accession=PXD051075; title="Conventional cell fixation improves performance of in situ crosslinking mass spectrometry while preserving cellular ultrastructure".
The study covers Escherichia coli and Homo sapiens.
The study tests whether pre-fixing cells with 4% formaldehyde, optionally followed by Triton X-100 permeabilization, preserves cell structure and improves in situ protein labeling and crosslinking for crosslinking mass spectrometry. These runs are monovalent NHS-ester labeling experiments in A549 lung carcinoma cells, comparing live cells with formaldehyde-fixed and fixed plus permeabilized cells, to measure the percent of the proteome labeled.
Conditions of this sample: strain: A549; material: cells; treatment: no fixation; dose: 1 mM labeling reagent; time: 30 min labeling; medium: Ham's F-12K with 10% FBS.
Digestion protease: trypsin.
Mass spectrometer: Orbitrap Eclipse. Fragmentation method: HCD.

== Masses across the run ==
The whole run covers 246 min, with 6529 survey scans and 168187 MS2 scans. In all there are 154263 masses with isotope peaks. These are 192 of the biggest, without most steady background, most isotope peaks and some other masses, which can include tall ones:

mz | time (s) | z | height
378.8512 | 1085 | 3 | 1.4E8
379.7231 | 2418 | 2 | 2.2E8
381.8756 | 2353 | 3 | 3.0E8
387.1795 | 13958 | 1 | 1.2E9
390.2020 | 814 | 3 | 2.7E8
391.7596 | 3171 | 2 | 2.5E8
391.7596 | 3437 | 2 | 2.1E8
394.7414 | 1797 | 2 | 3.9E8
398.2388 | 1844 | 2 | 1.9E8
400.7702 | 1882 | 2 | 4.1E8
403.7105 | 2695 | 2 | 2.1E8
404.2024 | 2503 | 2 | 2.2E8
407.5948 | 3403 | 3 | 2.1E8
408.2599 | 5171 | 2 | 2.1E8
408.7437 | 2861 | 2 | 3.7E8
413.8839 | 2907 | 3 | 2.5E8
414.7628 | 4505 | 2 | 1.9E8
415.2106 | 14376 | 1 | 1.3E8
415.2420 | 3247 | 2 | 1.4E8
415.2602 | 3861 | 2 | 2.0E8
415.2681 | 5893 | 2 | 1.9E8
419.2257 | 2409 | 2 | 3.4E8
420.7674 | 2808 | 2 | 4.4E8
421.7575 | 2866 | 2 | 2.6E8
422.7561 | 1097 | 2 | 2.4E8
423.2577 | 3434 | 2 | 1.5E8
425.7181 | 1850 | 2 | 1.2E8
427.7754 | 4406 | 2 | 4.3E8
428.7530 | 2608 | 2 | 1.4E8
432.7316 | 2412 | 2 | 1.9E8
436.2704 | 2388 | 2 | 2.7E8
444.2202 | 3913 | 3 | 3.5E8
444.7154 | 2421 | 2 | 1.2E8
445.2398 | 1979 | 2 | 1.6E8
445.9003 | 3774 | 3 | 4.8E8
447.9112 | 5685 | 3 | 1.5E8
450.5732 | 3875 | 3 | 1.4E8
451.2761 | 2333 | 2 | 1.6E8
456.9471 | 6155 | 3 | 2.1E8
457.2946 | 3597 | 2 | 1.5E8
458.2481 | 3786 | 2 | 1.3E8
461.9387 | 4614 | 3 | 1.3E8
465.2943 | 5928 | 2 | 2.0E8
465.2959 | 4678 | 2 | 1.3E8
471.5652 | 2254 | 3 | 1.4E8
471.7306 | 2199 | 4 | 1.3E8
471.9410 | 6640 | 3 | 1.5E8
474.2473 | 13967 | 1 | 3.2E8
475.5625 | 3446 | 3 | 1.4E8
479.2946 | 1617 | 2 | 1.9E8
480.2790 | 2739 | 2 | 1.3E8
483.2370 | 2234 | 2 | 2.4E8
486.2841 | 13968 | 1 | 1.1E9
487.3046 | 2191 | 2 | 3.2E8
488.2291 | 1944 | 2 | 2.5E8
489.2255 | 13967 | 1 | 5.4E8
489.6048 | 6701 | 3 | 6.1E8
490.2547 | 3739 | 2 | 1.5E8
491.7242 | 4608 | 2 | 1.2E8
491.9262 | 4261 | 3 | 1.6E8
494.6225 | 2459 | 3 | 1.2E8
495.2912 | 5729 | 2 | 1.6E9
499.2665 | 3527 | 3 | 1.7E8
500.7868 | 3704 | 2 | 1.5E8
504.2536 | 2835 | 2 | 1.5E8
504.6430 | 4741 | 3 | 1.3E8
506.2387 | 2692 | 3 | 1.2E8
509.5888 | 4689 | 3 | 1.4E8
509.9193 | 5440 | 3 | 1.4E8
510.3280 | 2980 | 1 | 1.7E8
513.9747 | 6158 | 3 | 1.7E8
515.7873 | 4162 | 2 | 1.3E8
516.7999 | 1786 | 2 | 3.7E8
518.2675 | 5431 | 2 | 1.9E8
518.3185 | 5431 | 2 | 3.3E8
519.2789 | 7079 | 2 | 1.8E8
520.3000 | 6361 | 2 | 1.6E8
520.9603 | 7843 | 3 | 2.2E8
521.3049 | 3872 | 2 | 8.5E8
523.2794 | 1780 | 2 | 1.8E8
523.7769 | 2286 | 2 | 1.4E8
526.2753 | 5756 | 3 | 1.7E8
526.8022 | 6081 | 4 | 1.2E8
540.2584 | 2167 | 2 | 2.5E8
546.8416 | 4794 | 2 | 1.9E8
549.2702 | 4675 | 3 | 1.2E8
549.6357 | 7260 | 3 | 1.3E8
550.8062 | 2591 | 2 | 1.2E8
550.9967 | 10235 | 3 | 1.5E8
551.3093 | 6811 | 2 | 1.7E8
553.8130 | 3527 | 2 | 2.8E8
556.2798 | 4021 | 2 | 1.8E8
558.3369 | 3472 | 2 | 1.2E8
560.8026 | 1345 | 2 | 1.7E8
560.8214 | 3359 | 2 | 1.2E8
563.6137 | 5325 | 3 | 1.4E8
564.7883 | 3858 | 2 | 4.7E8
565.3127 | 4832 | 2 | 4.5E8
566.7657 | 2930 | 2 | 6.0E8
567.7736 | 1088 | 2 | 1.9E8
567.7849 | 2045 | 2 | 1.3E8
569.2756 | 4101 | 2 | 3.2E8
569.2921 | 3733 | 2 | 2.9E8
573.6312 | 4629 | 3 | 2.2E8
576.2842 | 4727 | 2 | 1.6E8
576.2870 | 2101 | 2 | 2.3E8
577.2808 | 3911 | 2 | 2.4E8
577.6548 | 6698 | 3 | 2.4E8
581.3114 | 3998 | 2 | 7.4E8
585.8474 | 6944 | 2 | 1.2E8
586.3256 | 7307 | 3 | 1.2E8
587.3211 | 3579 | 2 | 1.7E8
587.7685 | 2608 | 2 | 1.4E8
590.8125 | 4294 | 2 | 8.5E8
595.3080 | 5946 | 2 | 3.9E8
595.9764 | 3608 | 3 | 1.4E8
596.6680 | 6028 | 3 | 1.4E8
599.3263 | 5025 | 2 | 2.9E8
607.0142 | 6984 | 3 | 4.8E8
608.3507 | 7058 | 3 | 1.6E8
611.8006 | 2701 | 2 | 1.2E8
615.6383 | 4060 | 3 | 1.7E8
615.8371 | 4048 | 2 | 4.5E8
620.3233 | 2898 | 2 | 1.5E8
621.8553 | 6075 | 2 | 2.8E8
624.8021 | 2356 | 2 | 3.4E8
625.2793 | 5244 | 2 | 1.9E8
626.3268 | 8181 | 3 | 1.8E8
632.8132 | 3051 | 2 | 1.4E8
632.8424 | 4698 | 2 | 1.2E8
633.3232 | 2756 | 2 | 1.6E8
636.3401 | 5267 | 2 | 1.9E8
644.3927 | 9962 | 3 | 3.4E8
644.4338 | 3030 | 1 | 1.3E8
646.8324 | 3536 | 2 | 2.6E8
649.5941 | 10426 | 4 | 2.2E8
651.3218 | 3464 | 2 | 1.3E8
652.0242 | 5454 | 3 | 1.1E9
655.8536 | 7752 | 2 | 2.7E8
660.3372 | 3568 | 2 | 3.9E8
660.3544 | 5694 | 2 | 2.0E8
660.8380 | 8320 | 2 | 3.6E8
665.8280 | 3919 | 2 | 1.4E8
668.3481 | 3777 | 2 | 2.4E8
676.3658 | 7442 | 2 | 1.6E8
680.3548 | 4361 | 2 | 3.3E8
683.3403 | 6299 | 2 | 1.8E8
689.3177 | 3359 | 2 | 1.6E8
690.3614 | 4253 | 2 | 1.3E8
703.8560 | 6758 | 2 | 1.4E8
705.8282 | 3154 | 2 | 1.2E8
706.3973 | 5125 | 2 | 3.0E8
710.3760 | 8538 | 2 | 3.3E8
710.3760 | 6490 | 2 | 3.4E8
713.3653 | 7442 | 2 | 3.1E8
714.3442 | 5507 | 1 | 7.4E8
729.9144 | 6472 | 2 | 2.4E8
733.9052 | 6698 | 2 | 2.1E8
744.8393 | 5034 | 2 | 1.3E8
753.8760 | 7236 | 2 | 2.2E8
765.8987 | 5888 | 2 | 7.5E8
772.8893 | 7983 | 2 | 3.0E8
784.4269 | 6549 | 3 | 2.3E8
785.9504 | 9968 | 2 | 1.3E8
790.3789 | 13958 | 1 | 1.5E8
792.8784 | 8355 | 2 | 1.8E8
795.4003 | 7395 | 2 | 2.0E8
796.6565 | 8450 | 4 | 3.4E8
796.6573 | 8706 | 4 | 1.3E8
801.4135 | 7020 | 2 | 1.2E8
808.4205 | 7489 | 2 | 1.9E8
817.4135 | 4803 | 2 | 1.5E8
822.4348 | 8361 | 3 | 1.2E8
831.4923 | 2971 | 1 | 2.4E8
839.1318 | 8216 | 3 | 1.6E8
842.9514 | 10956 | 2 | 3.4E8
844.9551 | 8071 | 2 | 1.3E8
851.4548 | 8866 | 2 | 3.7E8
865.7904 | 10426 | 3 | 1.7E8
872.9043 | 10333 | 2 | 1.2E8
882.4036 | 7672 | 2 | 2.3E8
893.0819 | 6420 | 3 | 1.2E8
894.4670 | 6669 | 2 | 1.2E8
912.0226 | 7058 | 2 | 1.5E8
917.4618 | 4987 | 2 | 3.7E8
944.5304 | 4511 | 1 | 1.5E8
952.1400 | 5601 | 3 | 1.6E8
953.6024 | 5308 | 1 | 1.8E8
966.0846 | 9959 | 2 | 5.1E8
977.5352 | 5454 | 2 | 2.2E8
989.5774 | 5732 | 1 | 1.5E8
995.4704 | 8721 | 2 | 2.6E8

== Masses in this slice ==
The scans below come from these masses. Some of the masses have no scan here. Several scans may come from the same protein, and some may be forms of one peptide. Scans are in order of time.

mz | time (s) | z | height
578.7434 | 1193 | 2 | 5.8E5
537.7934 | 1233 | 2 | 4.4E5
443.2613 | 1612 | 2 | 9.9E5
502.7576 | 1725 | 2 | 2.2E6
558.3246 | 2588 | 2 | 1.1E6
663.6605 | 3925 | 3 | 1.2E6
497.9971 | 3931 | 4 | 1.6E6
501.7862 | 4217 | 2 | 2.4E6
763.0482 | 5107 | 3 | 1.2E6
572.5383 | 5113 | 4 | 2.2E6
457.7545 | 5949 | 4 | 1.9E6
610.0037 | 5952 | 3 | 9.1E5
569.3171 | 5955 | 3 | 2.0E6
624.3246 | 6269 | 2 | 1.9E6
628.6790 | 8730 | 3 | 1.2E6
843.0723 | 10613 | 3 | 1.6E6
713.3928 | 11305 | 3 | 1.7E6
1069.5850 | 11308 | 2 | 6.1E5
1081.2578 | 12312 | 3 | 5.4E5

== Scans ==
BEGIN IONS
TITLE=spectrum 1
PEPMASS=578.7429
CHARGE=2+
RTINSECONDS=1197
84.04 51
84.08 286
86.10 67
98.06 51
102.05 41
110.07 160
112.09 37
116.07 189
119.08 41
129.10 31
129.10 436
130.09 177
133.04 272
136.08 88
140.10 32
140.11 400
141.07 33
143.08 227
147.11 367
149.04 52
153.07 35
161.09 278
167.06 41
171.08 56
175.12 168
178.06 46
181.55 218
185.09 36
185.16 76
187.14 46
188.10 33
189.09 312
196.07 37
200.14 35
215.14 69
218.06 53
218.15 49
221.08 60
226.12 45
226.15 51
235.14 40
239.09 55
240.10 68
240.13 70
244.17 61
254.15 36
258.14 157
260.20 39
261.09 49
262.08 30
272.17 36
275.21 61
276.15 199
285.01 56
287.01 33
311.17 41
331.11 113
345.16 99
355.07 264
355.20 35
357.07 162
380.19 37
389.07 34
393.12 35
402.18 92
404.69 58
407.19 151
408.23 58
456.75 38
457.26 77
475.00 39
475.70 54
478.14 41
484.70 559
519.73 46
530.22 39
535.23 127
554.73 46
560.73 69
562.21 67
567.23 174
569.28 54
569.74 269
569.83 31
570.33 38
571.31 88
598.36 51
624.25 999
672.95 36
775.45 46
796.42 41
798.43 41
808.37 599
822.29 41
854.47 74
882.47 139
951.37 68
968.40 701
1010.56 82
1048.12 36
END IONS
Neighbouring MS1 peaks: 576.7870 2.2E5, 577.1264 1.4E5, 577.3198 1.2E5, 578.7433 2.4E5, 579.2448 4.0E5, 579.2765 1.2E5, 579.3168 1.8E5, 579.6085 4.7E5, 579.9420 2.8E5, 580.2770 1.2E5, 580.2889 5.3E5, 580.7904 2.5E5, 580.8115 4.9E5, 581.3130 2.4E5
Assigned peaks:
147.11 y1 +K
276.15 y2 +E
407.19 y3 +M
567.23 y4 +C(cam)
624.25 y5 +G
808.37 y6 +K(prop)
404.69 y6^2
968.40 y7 +C(cam)
484.70 y7^2
535.23 y8^2 +T
189.09 b2 +ST
129.10 y1-18
130.09 y1-17
258.14 y2-18
951.37 y7-17
475.70 y7-18^2
171.08 b2-18
331.11 b3-18
161.09 a2
569.74 parent-18^2
218.06 int. GC(cam)
261.09 int. ME
262.08 int. TC(cam)
345.16 int. C(cam)K(prop)
402.18 int. C(cam)K(prop)G
478.14 int. GC(cam)ME
562.21 int. C(cam)K(prop)GC(cam)
84.04 Imm-E-18
84.08 Imm-K-17
102.05 Imm-E
133.04 Imm-C(cam)
Best match: STC(cam)K(prop)GC(cam)MEK, 90%

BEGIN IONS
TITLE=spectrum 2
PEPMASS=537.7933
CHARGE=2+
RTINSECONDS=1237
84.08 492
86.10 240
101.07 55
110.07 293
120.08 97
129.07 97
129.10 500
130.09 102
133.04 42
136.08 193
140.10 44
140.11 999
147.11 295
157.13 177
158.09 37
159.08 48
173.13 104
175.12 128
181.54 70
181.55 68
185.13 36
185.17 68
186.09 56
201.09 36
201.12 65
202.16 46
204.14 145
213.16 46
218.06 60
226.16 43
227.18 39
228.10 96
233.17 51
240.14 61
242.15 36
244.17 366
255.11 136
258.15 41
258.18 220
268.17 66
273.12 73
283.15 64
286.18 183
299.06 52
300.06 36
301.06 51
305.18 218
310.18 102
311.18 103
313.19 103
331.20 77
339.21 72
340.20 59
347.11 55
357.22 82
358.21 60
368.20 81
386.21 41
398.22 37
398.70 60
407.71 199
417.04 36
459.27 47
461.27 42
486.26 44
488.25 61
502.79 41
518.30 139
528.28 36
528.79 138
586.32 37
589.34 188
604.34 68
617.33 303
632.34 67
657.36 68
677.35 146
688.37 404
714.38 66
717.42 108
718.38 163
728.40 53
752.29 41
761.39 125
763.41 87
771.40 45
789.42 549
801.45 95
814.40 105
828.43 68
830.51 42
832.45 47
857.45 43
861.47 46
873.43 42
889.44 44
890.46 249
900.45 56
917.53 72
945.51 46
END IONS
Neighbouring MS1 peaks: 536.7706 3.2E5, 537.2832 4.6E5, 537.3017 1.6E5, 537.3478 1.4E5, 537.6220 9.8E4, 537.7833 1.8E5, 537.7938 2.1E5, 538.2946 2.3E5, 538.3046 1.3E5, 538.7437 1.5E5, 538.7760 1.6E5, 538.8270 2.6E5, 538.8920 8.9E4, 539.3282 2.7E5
Assigned peaks:
147.11 y1 +K
204.14 y2 +G
305.18 y3 +T
461.27 y5 +GV
518.30 y6 +G
589.34 y7 +A
718.38 y8 +E
789.42 y9 +A
890.46 y10 +T
286.18 b2 +K(prop)T
357.22 b3 +A
486.26 b4 +E
129.10 y1-18
130.09 y1-17
771.40 y9-18
386.21 y9-18^2
268.17 b2-18
339.21 b3-18
157.13 a1
258.18 a2
528.79 parent-18^2
186.09 int. AGG
240.14 int. GVT-18
258.15 int. GVT
84.08 Imm-K-17
Best match: K(prop)TAEAGGVTGK, 90%

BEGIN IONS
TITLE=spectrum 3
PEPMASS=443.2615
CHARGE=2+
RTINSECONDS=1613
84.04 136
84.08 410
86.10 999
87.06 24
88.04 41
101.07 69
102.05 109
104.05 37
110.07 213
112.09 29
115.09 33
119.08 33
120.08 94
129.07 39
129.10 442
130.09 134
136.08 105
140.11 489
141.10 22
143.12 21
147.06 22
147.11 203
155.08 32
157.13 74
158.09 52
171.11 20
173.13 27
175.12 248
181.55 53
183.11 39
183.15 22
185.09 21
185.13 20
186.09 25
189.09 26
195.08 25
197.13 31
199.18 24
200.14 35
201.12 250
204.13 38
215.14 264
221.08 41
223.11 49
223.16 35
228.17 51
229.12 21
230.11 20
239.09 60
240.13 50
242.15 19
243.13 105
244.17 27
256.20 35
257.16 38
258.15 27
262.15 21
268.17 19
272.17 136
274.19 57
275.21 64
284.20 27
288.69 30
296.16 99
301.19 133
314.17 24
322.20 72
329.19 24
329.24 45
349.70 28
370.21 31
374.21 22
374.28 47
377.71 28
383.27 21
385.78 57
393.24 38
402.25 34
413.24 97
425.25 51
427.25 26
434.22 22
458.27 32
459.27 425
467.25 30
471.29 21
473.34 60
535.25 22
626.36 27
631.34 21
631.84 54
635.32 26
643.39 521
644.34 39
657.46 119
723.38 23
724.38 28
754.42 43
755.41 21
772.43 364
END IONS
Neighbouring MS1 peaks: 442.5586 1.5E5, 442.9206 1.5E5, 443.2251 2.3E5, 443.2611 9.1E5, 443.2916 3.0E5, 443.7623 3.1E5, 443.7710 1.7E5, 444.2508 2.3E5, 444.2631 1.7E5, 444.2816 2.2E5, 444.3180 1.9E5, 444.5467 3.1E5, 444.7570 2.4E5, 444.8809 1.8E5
Assigned peaks:
175.12 y1 +R
274.19 y2 +V
402.25 y3 +Q
459.27 y4 +G
643.39 y5 +K(prop)
322.20 y5^2
772.43 y6 +E
243.13 b2 +IE
427.25 b3 +K(prop)
158.09 y1-17
257.16 y2-17
626.36 y5-17
754.42 y6-18
377.71 y6-18^2
467.25 b4-17
215.14 a2
370.21 int. K(prop)GQ
84.04 Imm-E-18
86.10 Imm-L/I
101.07 Imm-Q
102.05 Imm-E
112.09 Imm-R-17
Best match: IEK(prop)GQVR, 90%

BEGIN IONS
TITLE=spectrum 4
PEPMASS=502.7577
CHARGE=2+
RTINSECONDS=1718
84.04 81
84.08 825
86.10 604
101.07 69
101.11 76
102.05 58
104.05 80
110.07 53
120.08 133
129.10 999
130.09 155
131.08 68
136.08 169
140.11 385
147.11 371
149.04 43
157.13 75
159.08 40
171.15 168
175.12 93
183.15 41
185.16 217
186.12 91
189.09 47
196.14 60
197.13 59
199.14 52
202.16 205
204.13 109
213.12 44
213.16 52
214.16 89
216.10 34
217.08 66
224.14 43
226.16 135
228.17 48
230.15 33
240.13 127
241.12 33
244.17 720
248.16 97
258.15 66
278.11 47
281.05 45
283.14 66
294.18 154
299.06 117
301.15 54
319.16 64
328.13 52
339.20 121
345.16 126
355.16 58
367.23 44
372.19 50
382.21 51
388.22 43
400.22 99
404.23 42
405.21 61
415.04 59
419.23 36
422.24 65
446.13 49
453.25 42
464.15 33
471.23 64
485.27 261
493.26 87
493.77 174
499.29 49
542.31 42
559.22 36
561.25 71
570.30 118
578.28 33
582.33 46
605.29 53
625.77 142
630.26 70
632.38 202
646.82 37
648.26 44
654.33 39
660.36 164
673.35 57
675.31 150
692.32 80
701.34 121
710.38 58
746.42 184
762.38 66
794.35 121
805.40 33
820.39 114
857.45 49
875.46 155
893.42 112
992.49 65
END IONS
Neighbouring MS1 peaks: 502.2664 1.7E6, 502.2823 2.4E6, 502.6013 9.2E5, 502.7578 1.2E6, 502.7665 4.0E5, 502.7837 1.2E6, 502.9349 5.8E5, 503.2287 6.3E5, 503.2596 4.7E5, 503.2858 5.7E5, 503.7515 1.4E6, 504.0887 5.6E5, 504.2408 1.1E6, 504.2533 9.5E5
Assigned peaks:
147.11 y1 +K
244.17 y2 +P
660.36 y6
820.39 y7 +C(cam)
345.16 b2 +K(prop)C(cam)
648.26 b5 +SES
129.10 y1-18
130.09 y1-17
226.16 y2-18
328.13 b2-17
630.26 b5-18
157.13 a1
464.15 int. C(cam)SES
84.04 Imm-E-18
84.08 Imm-K-17
86.10 Imm-L/I
101.11 Imm-K
102.05 Imm-E
Best match: K(prop)C(cam)SESIPK, 90%

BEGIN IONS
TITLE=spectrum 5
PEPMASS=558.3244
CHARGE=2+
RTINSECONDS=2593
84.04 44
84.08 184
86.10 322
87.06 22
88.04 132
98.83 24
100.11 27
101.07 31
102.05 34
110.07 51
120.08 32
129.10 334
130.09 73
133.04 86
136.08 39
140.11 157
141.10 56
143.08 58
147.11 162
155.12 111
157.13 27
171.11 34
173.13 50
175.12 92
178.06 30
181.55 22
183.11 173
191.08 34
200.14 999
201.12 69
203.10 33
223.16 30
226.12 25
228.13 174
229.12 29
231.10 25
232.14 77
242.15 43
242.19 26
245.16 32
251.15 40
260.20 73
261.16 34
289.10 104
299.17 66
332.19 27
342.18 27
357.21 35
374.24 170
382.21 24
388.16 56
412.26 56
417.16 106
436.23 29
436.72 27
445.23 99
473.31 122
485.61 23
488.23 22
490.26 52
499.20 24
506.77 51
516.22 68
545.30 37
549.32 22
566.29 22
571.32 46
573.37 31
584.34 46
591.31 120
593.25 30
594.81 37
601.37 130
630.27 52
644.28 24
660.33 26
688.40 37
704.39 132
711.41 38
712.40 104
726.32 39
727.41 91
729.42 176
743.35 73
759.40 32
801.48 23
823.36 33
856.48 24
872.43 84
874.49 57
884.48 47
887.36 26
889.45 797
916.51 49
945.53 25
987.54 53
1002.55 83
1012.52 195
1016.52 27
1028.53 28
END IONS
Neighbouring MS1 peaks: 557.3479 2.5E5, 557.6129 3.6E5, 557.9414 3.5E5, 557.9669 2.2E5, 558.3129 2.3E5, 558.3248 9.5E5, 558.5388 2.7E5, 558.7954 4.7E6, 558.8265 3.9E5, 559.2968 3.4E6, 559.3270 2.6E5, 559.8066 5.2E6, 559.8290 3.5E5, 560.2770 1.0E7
Assigned peaks:
147.11 y1 +K
261.16 y2 +N
332.19 y3 +A
490.26 y5 +GT
591.31 y6 +T
704.39 y7 +L
945.53 y9 +GK(prop)
1002.55 y10 +G
171.11 b2 +LG
228.13 b3 +G
412.26 b4 +K(prop)
129.10 y1-18
130.09 y1-17
200.14 a3
549.32 parent-18^2
299.17 int. GGK(prop)
84.08 Imm-K-17
86.10 Imm-L/I
87.06 Imm-N
Best match: LGGK(prop)LTGTANK, 75%

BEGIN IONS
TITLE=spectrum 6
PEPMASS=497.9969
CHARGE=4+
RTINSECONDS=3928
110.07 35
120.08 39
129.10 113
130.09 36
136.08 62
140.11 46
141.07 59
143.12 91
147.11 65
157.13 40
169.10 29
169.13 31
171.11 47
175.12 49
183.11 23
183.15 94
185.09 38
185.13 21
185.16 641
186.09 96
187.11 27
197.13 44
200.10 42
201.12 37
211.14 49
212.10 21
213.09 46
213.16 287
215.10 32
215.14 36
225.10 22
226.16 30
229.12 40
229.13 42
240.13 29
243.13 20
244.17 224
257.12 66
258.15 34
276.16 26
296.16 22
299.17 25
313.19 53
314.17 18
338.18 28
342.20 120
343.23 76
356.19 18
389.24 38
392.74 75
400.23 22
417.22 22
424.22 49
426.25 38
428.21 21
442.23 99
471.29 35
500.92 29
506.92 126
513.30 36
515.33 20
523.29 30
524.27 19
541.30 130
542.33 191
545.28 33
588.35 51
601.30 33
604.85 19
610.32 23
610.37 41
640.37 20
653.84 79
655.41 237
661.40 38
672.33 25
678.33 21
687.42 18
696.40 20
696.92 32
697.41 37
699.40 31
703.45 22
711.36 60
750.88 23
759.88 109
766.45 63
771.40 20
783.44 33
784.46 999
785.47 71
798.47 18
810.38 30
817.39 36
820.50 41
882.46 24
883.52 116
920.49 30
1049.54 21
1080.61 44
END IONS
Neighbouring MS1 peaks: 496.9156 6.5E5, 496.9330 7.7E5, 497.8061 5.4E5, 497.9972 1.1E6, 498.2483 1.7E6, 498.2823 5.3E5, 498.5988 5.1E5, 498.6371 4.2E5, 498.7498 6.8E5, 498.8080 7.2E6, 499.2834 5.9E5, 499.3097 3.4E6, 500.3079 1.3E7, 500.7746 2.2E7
Assigned peaks:
147.11 y1 +K
276.16 y2 +E
389.24 y3 +L
313.19 y5^2 +HV
696.40 y6 +A
783.44 y7 +S
920.49 y8 +H
1049.54 y9 +E
610.32 y11^2 +GL
653.84 y12^2 +S
711.36 y13^2 +D
759.88 y14^2 +P
506.92 y14^3
817.39 y15^2 +D
186.09 b3 +GGA
257.12 b4 +A
356.19 b5 +V
129.10 y1-18
130.09 y1-17
258.15 y2-18
750.88 y14-18^2
338.18 b5-18
229.13 a4
110.07 Imm-H
Best match: GGAAVDPDSGLEHSAHVLEK, 99%
Looks chimeric with: LVEIAQVPK (2+), giving b2 213.16, y2 244.17, b3 342.20, y3 343.23, y4 471.29, y5 542.33, y6 655.41, y7 784.46, y8 883.52

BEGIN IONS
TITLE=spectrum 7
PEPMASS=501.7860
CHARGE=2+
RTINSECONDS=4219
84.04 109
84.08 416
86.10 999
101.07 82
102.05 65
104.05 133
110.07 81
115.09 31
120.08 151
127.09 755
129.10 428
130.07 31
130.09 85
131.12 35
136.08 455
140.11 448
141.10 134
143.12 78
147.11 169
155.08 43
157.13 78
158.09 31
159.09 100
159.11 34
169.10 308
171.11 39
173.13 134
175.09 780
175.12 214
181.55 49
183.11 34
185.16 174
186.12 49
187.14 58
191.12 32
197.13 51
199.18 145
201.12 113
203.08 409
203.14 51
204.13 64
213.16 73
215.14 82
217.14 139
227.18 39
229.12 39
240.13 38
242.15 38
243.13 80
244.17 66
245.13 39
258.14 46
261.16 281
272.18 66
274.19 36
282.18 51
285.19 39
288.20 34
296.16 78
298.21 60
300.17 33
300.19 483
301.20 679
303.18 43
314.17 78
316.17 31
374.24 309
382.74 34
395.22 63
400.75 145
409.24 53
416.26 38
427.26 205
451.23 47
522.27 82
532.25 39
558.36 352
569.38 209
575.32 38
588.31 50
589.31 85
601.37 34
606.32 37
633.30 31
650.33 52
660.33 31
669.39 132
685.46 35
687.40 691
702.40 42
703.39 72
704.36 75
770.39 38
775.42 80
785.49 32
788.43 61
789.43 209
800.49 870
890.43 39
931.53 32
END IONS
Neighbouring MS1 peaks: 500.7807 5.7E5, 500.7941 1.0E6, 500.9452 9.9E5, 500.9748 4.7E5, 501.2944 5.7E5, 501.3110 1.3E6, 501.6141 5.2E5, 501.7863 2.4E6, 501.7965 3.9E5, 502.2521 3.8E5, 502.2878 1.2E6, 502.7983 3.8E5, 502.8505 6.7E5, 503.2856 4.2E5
Assigned peaks:
147.11 y1 +K
204.13 y2 +G
261.16 y3 +G
374.24 y4 +L
558.36 y5 +K(prop)
687.40 y6 +E
800.49 y7 +I
400.75 y7^2
931.53 y8 +M
203.08 b2 +AM
316.17 b3 +I
129.10 y1-18
130.09 y1-17
186.12 y2-18
669.39 y6-18
175.09 a2
409.24 int. IEK(prop)-18
427.26 int. IEK(prop)
84.04 Imm-E-18
84.08 Imm-K-17
86.10 Imm-L/I
102.05 Imm-E
104.05 Imm-M
Best match: AMIEK(prop)LGGK, 90%

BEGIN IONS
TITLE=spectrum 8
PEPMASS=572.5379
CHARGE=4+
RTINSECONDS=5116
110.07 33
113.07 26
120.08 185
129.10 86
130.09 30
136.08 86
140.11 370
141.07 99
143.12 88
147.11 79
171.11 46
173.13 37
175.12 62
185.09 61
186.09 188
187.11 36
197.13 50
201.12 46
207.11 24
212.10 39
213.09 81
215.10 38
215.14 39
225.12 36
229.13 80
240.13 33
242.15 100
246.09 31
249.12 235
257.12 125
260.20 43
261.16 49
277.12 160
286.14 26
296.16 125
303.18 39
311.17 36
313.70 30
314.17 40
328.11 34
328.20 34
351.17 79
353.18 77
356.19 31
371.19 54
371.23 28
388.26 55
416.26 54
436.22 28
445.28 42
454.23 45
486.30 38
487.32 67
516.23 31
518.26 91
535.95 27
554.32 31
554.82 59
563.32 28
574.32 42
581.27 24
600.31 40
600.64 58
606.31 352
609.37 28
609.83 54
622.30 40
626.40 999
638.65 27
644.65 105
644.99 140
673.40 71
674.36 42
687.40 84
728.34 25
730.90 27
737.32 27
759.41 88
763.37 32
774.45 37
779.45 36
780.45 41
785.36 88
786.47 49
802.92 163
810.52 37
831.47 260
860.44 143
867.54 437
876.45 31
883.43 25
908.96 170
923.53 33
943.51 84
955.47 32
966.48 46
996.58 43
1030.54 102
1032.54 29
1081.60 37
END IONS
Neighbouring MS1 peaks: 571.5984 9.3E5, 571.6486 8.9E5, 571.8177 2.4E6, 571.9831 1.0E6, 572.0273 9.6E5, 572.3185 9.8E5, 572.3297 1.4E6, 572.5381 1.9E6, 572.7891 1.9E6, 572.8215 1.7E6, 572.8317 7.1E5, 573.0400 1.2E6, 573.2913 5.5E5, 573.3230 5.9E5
Against scan 6, the neutral mass is about 298.16 Da heavier. The peaks in common include that scan's b3, b4, b5 and y1. Shifted by that mass, divided by the ion's charge: scan 6's y2 to 574.32 (y5 here), y3 to 687.40 (y6 here), y7 to 1081.60 (y10 here), y11^2 to 759.41 (y14^2 here), y12^2 to 802.92 (y15^2 here).
Assigned peaks:
147.11 y1 +K
261.16 y3 +GG
445.28 y4 +K(prop)
574.32 y5 +E
687.40 y6 +L
786.47 y7 +V
923.53 y8 +H
1081.60 y10 +SA
609.83 y11^2 +H
674.36 y12^2 +E
730.90 y13^2 +L
759.41 y14^2 +G
802.92 y15^2 +S
860.44 y16^2 +D
908.96 y17^2 +P
606.31 y17^3
966.48 y18^2 +D
644.65 y18^3
186.09 b3 +GGA
257.12 b4 +A
356.19 b5 +V
129.10 y1-18
130.09 y1-17
187.11 y2-17
229.13 a4
328.20 a5
242.15 int. AAV
286.14 int. AVD
328.11 int. DPD
353.18 int. EK(prop)G-18
371.19 int. EK(prop)G
110.07 Imm-H
644.99 y18^3 isotope
Best match: GGAAVDPDSGLEHSAHVLEK(prop)GGK, 90%

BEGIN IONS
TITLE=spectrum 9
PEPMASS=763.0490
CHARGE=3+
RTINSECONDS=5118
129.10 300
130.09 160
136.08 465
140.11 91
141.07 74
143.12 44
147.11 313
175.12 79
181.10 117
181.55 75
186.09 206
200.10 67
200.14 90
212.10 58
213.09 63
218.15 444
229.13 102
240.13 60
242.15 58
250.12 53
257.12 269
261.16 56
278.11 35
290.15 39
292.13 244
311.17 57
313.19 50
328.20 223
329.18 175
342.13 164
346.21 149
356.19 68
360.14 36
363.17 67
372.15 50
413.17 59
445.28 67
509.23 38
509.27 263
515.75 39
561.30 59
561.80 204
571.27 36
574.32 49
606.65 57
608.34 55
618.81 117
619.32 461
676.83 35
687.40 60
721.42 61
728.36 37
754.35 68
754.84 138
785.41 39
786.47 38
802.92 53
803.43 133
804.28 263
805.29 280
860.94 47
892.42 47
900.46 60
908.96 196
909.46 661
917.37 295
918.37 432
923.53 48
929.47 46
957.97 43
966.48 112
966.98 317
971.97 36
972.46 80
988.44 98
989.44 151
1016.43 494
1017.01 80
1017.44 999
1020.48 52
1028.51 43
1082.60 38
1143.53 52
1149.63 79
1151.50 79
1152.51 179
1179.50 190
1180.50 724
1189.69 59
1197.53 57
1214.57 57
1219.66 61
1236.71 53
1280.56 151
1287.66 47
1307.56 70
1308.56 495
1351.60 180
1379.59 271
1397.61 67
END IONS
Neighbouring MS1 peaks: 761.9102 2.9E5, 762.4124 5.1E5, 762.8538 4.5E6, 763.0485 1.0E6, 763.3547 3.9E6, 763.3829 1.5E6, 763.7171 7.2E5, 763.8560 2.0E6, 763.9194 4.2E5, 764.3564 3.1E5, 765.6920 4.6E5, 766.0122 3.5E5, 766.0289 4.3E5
Assigned peaks:
147.11 y1 +K
261.16 y3 +GG
445.28 y4 +K(prop)
574.32 y5 +E
687.40 y6 +L
786.47 y7 +V
923.53 y8 +H
802.92 y15^2
908.96 y17^2 +PD
966.48 y18^2 +D
186.09 b3 +GGA
257.12 b4 +A
356.19 b5 +V
129.10 y1-18
130.09 y1-17
957.97 y18-17^2
229.13 a4
328.20 a5
Best match: GGAAVDPDSGLEHSAHVLEK(prop)GGK, 40%

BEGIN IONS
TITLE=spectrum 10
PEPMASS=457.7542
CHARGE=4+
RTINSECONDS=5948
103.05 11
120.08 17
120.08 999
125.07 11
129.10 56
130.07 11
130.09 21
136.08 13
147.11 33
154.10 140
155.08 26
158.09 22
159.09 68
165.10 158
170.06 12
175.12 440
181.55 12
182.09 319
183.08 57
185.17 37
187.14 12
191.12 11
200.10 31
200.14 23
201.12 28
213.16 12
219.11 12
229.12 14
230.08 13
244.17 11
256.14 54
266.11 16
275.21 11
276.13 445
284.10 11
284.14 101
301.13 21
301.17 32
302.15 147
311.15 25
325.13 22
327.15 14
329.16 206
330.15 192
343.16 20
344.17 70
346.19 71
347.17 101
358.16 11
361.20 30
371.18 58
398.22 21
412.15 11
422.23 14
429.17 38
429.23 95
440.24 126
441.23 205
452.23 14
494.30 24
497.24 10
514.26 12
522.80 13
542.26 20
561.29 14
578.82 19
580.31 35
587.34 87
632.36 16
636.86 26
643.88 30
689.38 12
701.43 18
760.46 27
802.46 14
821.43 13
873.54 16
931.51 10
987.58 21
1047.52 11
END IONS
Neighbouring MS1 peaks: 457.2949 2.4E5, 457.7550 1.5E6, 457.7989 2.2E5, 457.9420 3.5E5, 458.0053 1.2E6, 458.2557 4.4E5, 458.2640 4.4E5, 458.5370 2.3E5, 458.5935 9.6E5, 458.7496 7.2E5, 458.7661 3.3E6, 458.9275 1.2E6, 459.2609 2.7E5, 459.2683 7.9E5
Assigned peaks:
147.11 y1 +K
275.21 y2 +K
632.36 y5 +DEL
760.46 y6 +K
873.54 y7 +I
987.58 y8 +N
494.30 y8^2
587.34 y9^2 +W
643.88 y10^2 +I
200.10 b2 +AQ
429.17 b4 +ND
542.26 b5 +L
129.10 y1-18
130.09 y1-17
578.82 y9-17^2
182.09 b2-18
183.08 b2-17
412.15 b4-17
514.26 a5
159.09 Imm-W
Best match: AQNDLIWNIKDELKK, 99%

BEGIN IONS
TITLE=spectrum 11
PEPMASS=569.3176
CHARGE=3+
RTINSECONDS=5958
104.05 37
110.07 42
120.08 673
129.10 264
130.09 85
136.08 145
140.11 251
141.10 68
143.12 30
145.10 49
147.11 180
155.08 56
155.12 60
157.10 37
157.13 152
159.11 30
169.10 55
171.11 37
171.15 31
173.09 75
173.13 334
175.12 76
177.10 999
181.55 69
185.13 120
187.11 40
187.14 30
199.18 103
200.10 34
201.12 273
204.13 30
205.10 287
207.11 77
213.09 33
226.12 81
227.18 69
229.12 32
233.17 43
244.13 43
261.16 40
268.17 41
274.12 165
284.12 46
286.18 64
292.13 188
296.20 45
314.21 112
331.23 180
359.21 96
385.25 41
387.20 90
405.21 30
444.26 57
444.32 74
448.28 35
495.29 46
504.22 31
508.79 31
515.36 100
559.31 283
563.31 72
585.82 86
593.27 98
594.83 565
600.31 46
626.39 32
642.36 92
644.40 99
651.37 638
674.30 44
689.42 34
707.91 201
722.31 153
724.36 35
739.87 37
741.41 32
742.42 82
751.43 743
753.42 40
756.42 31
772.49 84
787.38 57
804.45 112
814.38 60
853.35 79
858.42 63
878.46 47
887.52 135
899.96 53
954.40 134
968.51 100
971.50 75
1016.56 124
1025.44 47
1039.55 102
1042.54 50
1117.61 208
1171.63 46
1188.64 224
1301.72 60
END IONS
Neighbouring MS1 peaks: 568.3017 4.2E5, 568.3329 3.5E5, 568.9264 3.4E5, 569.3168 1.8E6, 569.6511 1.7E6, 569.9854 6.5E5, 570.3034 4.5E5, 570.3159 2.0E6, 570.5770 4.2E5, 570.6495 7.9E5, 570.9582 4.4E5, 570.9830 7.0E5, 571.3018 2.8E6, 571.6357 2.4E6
Assigned peaks:
147.11 y1 +K
331.23 y2 +K(prop)
444.32 y3 +L
515.36 y4 +A
644.40 y5 +E
772.49 y6 +K
887.52 y7 +D
444.26 y7^2
1016.56 y8 +E
508.79 y8^2
1117.61 y9 +T
559.31 y9^2
1188.64 y10 +A
594.83 y10^2
1301.72 y11 +L
651.37 y11^2
707.91 y12^2 +L
751.43 y13^2 +S
205.10 b2 +GF
292.13 b3 +S
405.21 b4 +L
129.10 y1-18
130.09 y1-17
314.21 y2-17
626.39 y5-18
1171.63 y10-17
585.82 y10-18^2
642.36 y11-18^2
742.42 y13-18^2
274.12 b3-18
387.20 b4-18
177.10 a2
563.31 parent-18^3
145.10 int. AT-28
155.08 int. AT-18
157.13 int. LA-28
173.09 int. AT
173.13 int. SL-28
185.13 int. LA
199.18 int. LL-28
201.12 int. SL
227.18 int. LL
244.13 int. DK
268.17 int. LAT-18
286.18 int. LAT
385.25 int. SLLA
120.08 Imm-F
Best match: GFSLLATEDKEALK(prop)K, 90%

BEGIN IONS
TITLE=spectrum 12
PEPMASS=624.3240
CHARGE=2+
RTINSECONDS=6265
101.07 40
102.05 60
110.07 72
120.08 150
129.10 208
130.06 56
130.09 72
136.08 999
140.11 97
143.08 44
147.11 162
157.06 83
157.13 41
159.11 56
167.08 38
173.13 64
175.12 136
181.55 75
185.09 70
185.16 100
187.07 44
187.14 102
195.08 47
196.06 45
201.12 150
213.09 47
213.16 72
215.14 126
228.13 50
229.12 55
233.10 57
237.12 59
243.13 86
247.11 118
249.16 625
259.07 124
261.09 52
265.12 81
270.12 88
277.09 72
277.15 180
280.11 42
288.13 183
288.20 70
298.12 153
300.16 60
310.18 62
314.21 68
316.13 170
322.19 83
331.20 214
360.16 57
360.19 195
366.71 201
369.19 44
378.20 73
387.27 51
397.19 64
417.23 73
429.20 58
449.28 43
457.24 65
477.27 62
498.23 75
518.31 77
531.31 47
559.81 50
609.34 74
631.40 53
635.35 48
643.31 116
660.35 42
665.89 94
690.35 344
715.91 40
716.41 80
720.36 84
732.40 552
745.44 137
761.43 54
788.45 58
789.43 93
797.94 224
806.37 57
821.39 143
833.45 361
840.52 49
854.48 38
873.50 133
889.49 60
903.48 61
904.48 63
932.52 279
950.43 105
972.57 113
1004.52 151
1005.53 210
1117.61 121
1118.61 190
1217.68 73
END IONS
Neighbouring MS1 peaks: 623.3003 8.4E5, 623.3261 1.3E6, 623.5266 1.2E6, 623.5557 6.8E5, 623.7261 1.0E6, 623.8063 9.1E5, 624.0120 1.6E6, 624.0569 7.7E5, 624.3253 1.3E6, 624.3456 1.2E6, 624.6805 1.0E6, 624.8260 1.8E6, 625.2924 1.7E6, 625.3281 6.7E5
Assigned peaks:
175.12 y1 +R
322.19 y2 +F
635.35 y4 +K(prop)E
732.40 y5 +P
366.71 y5^2
833.45 y6 +T
417.23 y6^2
932.52 y7 +V
316.13 b2 +EW
298.12 b2-18
397.19 b3-18
498.23 b4-18
102.05 a1
288.13 a2
120.08 Imm-F
Best match: EWVTPK(prop)EFR, 85%

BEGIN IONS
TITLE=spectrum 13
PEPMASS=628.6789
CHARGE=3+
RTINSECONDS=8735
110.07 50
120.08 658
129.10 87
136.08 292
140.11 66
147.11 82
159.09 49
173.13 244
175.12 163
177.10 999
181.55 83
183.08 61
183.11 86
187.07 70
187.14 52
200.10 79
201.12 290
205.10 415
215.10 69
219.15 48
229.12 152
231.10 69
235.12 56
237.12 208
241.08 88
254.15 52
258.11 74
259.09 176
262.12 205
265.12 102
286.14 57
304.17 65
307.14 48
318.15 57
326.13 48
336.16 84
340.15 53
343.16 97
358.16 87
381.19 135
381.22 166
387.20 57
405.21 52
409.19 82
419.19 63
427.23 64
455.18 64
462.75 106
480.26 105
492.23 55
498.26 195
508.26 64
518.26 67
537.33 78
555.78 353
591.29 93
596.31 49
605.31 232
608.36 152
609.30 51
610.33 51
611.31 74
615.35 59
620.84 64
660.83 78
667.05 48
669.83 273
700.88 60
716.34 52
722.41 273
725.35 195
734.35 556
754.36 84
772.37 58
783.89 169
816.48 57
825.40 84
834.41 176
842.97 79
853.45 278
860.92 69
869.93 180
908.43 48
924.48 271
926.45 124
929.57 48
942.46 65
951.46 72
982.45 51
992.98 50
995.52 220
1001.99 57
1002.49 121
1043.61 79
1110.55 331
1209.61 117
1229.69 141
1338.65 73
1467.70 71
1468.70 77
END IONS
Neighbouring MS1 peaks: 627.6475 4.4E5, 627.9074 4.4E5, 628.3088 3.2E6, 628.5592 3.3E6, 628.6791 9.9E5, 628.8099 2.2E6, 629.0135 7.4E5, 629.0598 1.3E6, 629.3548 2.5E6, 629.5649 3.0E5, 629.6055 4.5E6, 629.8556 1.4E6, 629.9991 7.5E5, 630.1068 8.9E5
Assigned peaks:
147.11 y1 +K
816.48 y6
929.57 y7 +I
1043.61 y8 +N
1229.69 y9 +W
615.35 y9^2
842.97 y13^2
200.10 b2 +AQ
129.10 y1-18
183.08 b2-17
159.09 Imm-W
Best match: AQNDLIWNIKDELK(prop)K, 30%; or AQNDLIWNIK(prop)DELKK, 5%
The doubt is over which residue is modified.

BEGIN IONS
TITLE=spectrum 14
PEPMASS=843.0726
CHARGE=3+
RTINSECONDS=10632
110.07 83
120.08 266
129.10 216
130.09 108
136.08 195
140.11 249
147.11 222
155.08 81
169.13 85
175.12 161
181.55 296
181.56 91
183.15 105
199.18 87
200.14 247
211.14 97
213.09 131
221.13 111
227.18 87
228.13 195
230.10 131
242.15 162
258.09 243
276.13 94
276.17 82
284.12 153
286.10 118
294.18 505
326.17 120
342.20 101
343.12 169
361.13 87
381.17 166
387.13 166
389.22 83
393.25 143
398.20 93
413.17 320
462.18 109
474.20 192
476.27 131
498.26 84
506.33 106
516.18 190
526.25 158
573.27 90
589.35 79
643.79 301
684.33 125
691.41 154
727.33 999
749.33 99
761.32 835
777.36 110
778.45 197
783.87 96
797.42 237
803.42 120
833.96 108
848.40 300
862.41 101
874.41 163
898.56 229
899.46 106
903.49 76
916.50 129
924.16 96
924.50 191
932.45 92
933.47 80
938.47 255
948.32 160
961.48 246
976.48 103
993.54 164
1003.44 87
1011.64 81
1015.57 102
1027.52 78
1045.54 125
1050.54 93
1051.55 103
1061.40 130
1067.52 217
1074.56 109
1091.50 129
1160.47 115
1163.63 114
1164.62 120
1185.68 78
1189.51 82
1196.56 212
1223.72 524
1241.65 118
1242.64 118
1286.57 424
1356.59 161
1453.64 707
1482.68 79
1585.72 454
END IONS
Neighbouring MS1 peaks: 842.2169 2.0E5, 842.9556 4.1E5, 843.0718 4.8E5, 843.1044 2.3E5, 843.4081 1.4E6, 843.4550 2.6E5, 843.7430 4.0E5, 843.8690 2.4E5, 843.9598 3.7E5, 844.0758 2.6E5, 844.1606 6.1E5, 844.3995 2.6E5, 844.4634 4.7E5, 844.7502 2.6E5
Assigned peaks:
147.11 y1 +K
294.18 y2 +F
393.25 y3 +V
506.33 y4 +L
691.41 y6 +GQ
778.45 y7 +S
938.47 y8 +C(cam)
1067.52 y9 +E
1196.56 y10 +E
1356.59 y11 +C(cam)
1453.64 y12 +P
727.33 y12^2
783.87 y13^2 +L
474.20 b5
573.27 b6 +V
777.36 b8 +FG
848.40 b9 +A
961.48 b10 +L
1074.56 b11 +L
129.10 y1-18
130.09 y1-17
276.17 y2-18
242.15 int. GAL
276.13 int. FGA
387.13 int. PC(cam)E
389.22 int. FGAL
516.18 int. PC(cam)EE
120.08 Imm-F
Best match: VADGMVFGALLPC(cam)EEC(cam)SGQLVFK, 99%

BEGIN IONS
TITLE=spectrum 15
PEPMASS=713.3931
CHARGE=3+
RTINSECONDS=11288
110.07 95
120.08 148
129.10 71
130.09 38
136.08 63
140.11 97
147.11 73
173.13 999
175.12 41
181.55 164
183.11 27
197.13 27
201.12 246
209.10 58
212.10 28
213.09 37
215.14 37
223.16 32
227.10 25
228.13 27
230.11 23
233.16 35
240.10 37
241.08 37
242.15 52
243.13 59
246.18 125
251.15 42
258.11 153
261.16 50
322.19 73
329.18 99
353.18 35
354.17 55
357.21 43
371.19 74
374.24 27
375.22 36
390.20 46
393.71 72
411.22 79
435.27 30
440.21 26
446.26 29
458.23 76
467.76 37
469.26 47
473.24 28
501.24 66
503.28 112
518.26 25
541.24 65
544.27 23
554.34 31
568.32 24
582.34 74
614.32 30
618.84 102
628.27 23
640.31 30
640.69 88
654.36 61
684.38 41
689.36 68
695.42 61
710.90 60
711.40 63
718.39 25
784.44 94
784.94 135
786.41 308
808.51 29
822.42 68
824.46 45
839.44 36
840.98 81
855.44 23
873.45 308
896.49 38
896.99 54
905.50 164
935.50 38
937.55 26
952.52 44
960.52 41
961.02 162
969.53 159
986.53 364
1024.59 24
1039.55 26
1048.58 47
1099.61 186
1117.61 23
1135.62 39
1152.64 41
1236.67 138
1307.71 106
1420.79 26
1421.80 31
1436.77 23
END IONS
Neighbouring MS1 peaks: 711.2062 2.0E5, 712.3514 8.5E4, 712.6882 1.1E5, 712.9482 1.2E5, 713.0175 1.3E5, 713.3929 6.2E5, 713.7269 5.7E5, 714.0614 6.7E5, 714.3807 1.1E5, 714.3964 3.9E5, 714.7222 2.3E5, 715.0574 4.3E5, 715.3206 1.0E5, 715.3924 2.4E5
Assigned peaks:
147.11 y1 +K
246.18 y2 +V
375.22 y3 +E
446.26 y4 +A
503.28 y5 +G
689.36 y6 +W
786.41 y7 +P
393.71 y7^2
873.45 y8 +S
986.53 y9 +L
1099.61 y10 +I
1236.67 y11 +H
618.84 y11^2
1307.71 y12 +A
654.36 y12^2
1420.79 y13 +L
710.90 y13^2
784.44 y14^2 +F
840.98 y15^2 +L
905.50 y16^2 +E
969.53 y17^2 +Q
201.12 b2 +SL
329.18 b3 +Q
458.23 b4 +E
1039.55 b9
1152.64 b10 +I
129.10 y1-18
130.09 y1-17
357.21 y3-18
855.44 y8-18
896.49 y16-18^2
960.52 y17-18^2
961.02 y17-17^2
183.11 b2-18
440.21 b4-18
1135.62 b10-17
568.32 b10-17^2
173.13 a2
209.10 int. AH
215.14 int. EL-28
223.16 int. HI-28
230.11 int. QE-28
233.16 int. LF-28
240.10 int. QE-18
242.15 int. LQ
243.13 int. EL
251.15 int. HI
258.11 int. QE
261.16 int. LF
322.19 int. LAH
353.18 int. LQE-18
371.19 int. LQE
374.24 int. LFL
390.20 int. ELF
435.27 int. LAHI
469.26 int. FLAH
518.26 int. QELF
541.24 int. PWGAE
640.31 int. PWGAEV
110.07 Imm-H
120.08 Imm-F
784.94 y14^2 isotope
896.99 y16-18^2 isotope
1421.80 y13 isotope
Best match: SLQELFLAHILSPWGAEVK, 99%

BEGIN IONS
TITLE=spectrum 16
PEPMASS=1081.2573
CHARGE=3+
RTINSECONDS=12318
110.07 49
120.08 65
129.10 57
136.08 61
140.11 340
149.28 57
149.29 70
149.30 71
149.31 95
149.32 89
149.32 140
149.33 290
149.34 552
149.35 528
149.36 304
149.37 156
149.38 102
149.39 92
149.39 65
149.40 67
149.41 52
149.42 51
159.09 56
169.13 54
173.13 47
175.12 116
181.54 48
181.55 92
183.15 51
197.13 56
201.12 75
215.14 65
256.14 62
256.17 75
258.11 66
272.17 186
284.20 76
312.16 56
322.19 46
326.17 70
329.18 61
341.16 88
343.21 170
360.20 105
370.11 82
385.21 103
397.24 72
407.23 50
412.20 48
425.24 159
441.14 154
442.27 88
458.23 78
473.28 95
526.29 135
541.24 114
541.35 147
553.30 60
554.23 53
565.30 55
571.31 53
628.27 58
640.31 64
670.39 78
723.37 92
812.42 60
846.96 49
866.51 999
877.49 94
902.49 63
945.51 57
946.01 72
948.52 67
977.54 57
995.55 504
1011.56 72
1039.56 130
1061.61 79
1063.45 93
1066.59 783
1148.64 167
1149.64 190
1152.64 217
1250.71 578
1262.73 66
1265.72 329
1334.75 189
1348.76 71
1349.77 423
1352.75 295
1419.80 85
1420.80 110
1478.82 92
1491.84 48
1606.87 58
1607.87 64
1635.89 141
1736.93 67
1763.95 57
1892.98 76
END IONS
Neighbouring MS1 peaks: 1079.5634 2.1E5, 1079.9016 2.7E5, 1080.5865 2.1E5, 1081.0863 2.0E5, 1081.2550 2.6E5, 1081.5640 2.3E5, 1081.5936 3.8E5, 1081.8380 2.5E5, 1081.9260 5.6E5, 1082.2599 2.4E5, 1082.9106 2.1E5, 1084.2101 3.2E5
Compared with scan 15, the neutral mass is about 1103.59 Da heavier. Recurring here: that scan's b2, b3, b4, b9 and b10. Shifted by that mass, divided by the ion's charge: that scan's y1 to 1250.71 (y11 here), y2 to 1349.77 (y12 here), y3 to 1478.82 (y13 here), y5 to 1606.87 (y15 here), y7^2 to 945.51 (y17^2 here).
Assigned peaks:
175.12 y1 +R
272.17 y2 +P
343.21 y3 +A
442.27 y4 +V
541.35 y5 +V
670.39 y6 +E
866.51 y8 +PV
995.55 y9 +E
1066.59 y10 +A
1250.71 y11 +K(prop)
1349.77 y12 +V
1478.82 y13 +E
1606.87 y15 +GA
945.51 y17^2 +PW
201.12 b2 +SL
329.18 b3 +Q
458.23 b4 +E
571.31 b5 +L
902.49 b8 +FLA
1039.56 b9 +H
1152.64 b10 +I
1265.72 b11 +L
1352.75 b12 +S
1635.89 b14 +PW
846.96 b15^2 +G
1763.95 b16 +A
1892.98 b17 +E
977.54 y9-18
312.16 b3-17
553.30 b5-18
1334.75 b12-18
173.13 a2
1011.56 a9
169.13 int. PV-28
197.13 int. PV
256.17 int. K(prop)A
258.11 int. QE
284.20 int. VK(prop)
322.19 int. LAH
326.17 int. EPV
341.16 int. PWG
385.21 int. K(prop)AE
412.20 int. PWGA
425.24 int. PVEV
541.24 int. PWGAE
640.31 int. PWGAEV
110.07 Imm-H
120.08 Imm-F
159.09 Imm-W
946.01 y17^2 isotope
1607.87 y15 isotope
Best match: SLQELFLAHILSPWGAEVK(prop)AEPVEVVAPR, 90%

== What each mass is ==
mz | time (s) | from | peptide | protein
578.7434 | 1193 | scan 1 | STC(cam)K(prop)GC(cam)MEK | PARP1
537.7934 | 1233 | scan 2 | K(prop)TAEAGGVTGK | PARP1
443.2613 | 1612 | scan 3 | IEK(prop)GQVR | PARP1 (or a close relative)
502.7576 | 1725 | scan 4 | K(prop)C(cam)SESIPK | PARP1
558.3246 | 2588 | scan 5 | LGGK(prop)LTGTANK (uncertain) | PARP1, if the peptide is right
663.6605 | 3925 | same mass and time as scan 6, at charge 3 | GGAAVDPDSGLEHSAHVLEK | PARP1
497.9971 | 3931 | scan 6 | GGAAVDPDSGLEHSAHVLEK | PARP1
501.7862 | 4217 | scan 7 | AMIEK(prop)LGGK | PARP1
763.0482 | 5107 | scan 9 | GGAAVDPDSGLEHSAHVLEK(prop)GGK (only a guess) | PARP1, if the peptide is right
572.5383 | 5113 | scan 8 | GGAAVDPDSGLEHSAHVLEK(prop)GGK | PARP1
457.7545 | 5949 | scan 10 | AQNDLIWNIKDELKK | PARP1
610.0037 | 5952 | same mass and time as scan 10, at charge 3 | AQNDLIWNIKDELKK | PARP1
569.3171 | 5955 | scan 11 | GFSLLATEDKEALK(prop)K | PARP1
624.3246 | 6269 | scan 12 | EWVTPK(prop)EFR | PARP1
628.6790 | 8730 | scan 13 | AQNDLIWNIKDELK(prop)K (only a guess) | PARP1, if the peptide is right
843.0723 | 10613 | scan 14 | VADGMVFGALLPC(cam)EEC(cam)SGQLVFK | PARP1
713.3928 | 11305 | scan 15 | SLQELFLAHILSPWGAEVK | PARP1
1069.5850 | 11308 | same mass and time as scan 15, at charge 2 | SLQELFLAHILSPWGAEVK | PARP1
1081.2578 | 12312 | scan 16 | SLQELFLAHILSPWGAEVK(prop)AEPVEVVAPR | PARP1

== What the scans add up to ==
- Scans 1, 2, 3, 4, 6, 7, 8, 10, 11, 12, 14, 15 and 16: 13 peptides of Poly [ADP-ribose] polymerase 1 (PARP1, P09874). These scans cover residues 23-30, 87-97, 123-138, 183-197, 240-254, 283-305, 332-340, 410-418, 468-496 and 529-551 of its 1014 residues. 1 of the peptides could also come from a close relative. Scans 5, 9 and 13 may belong here too.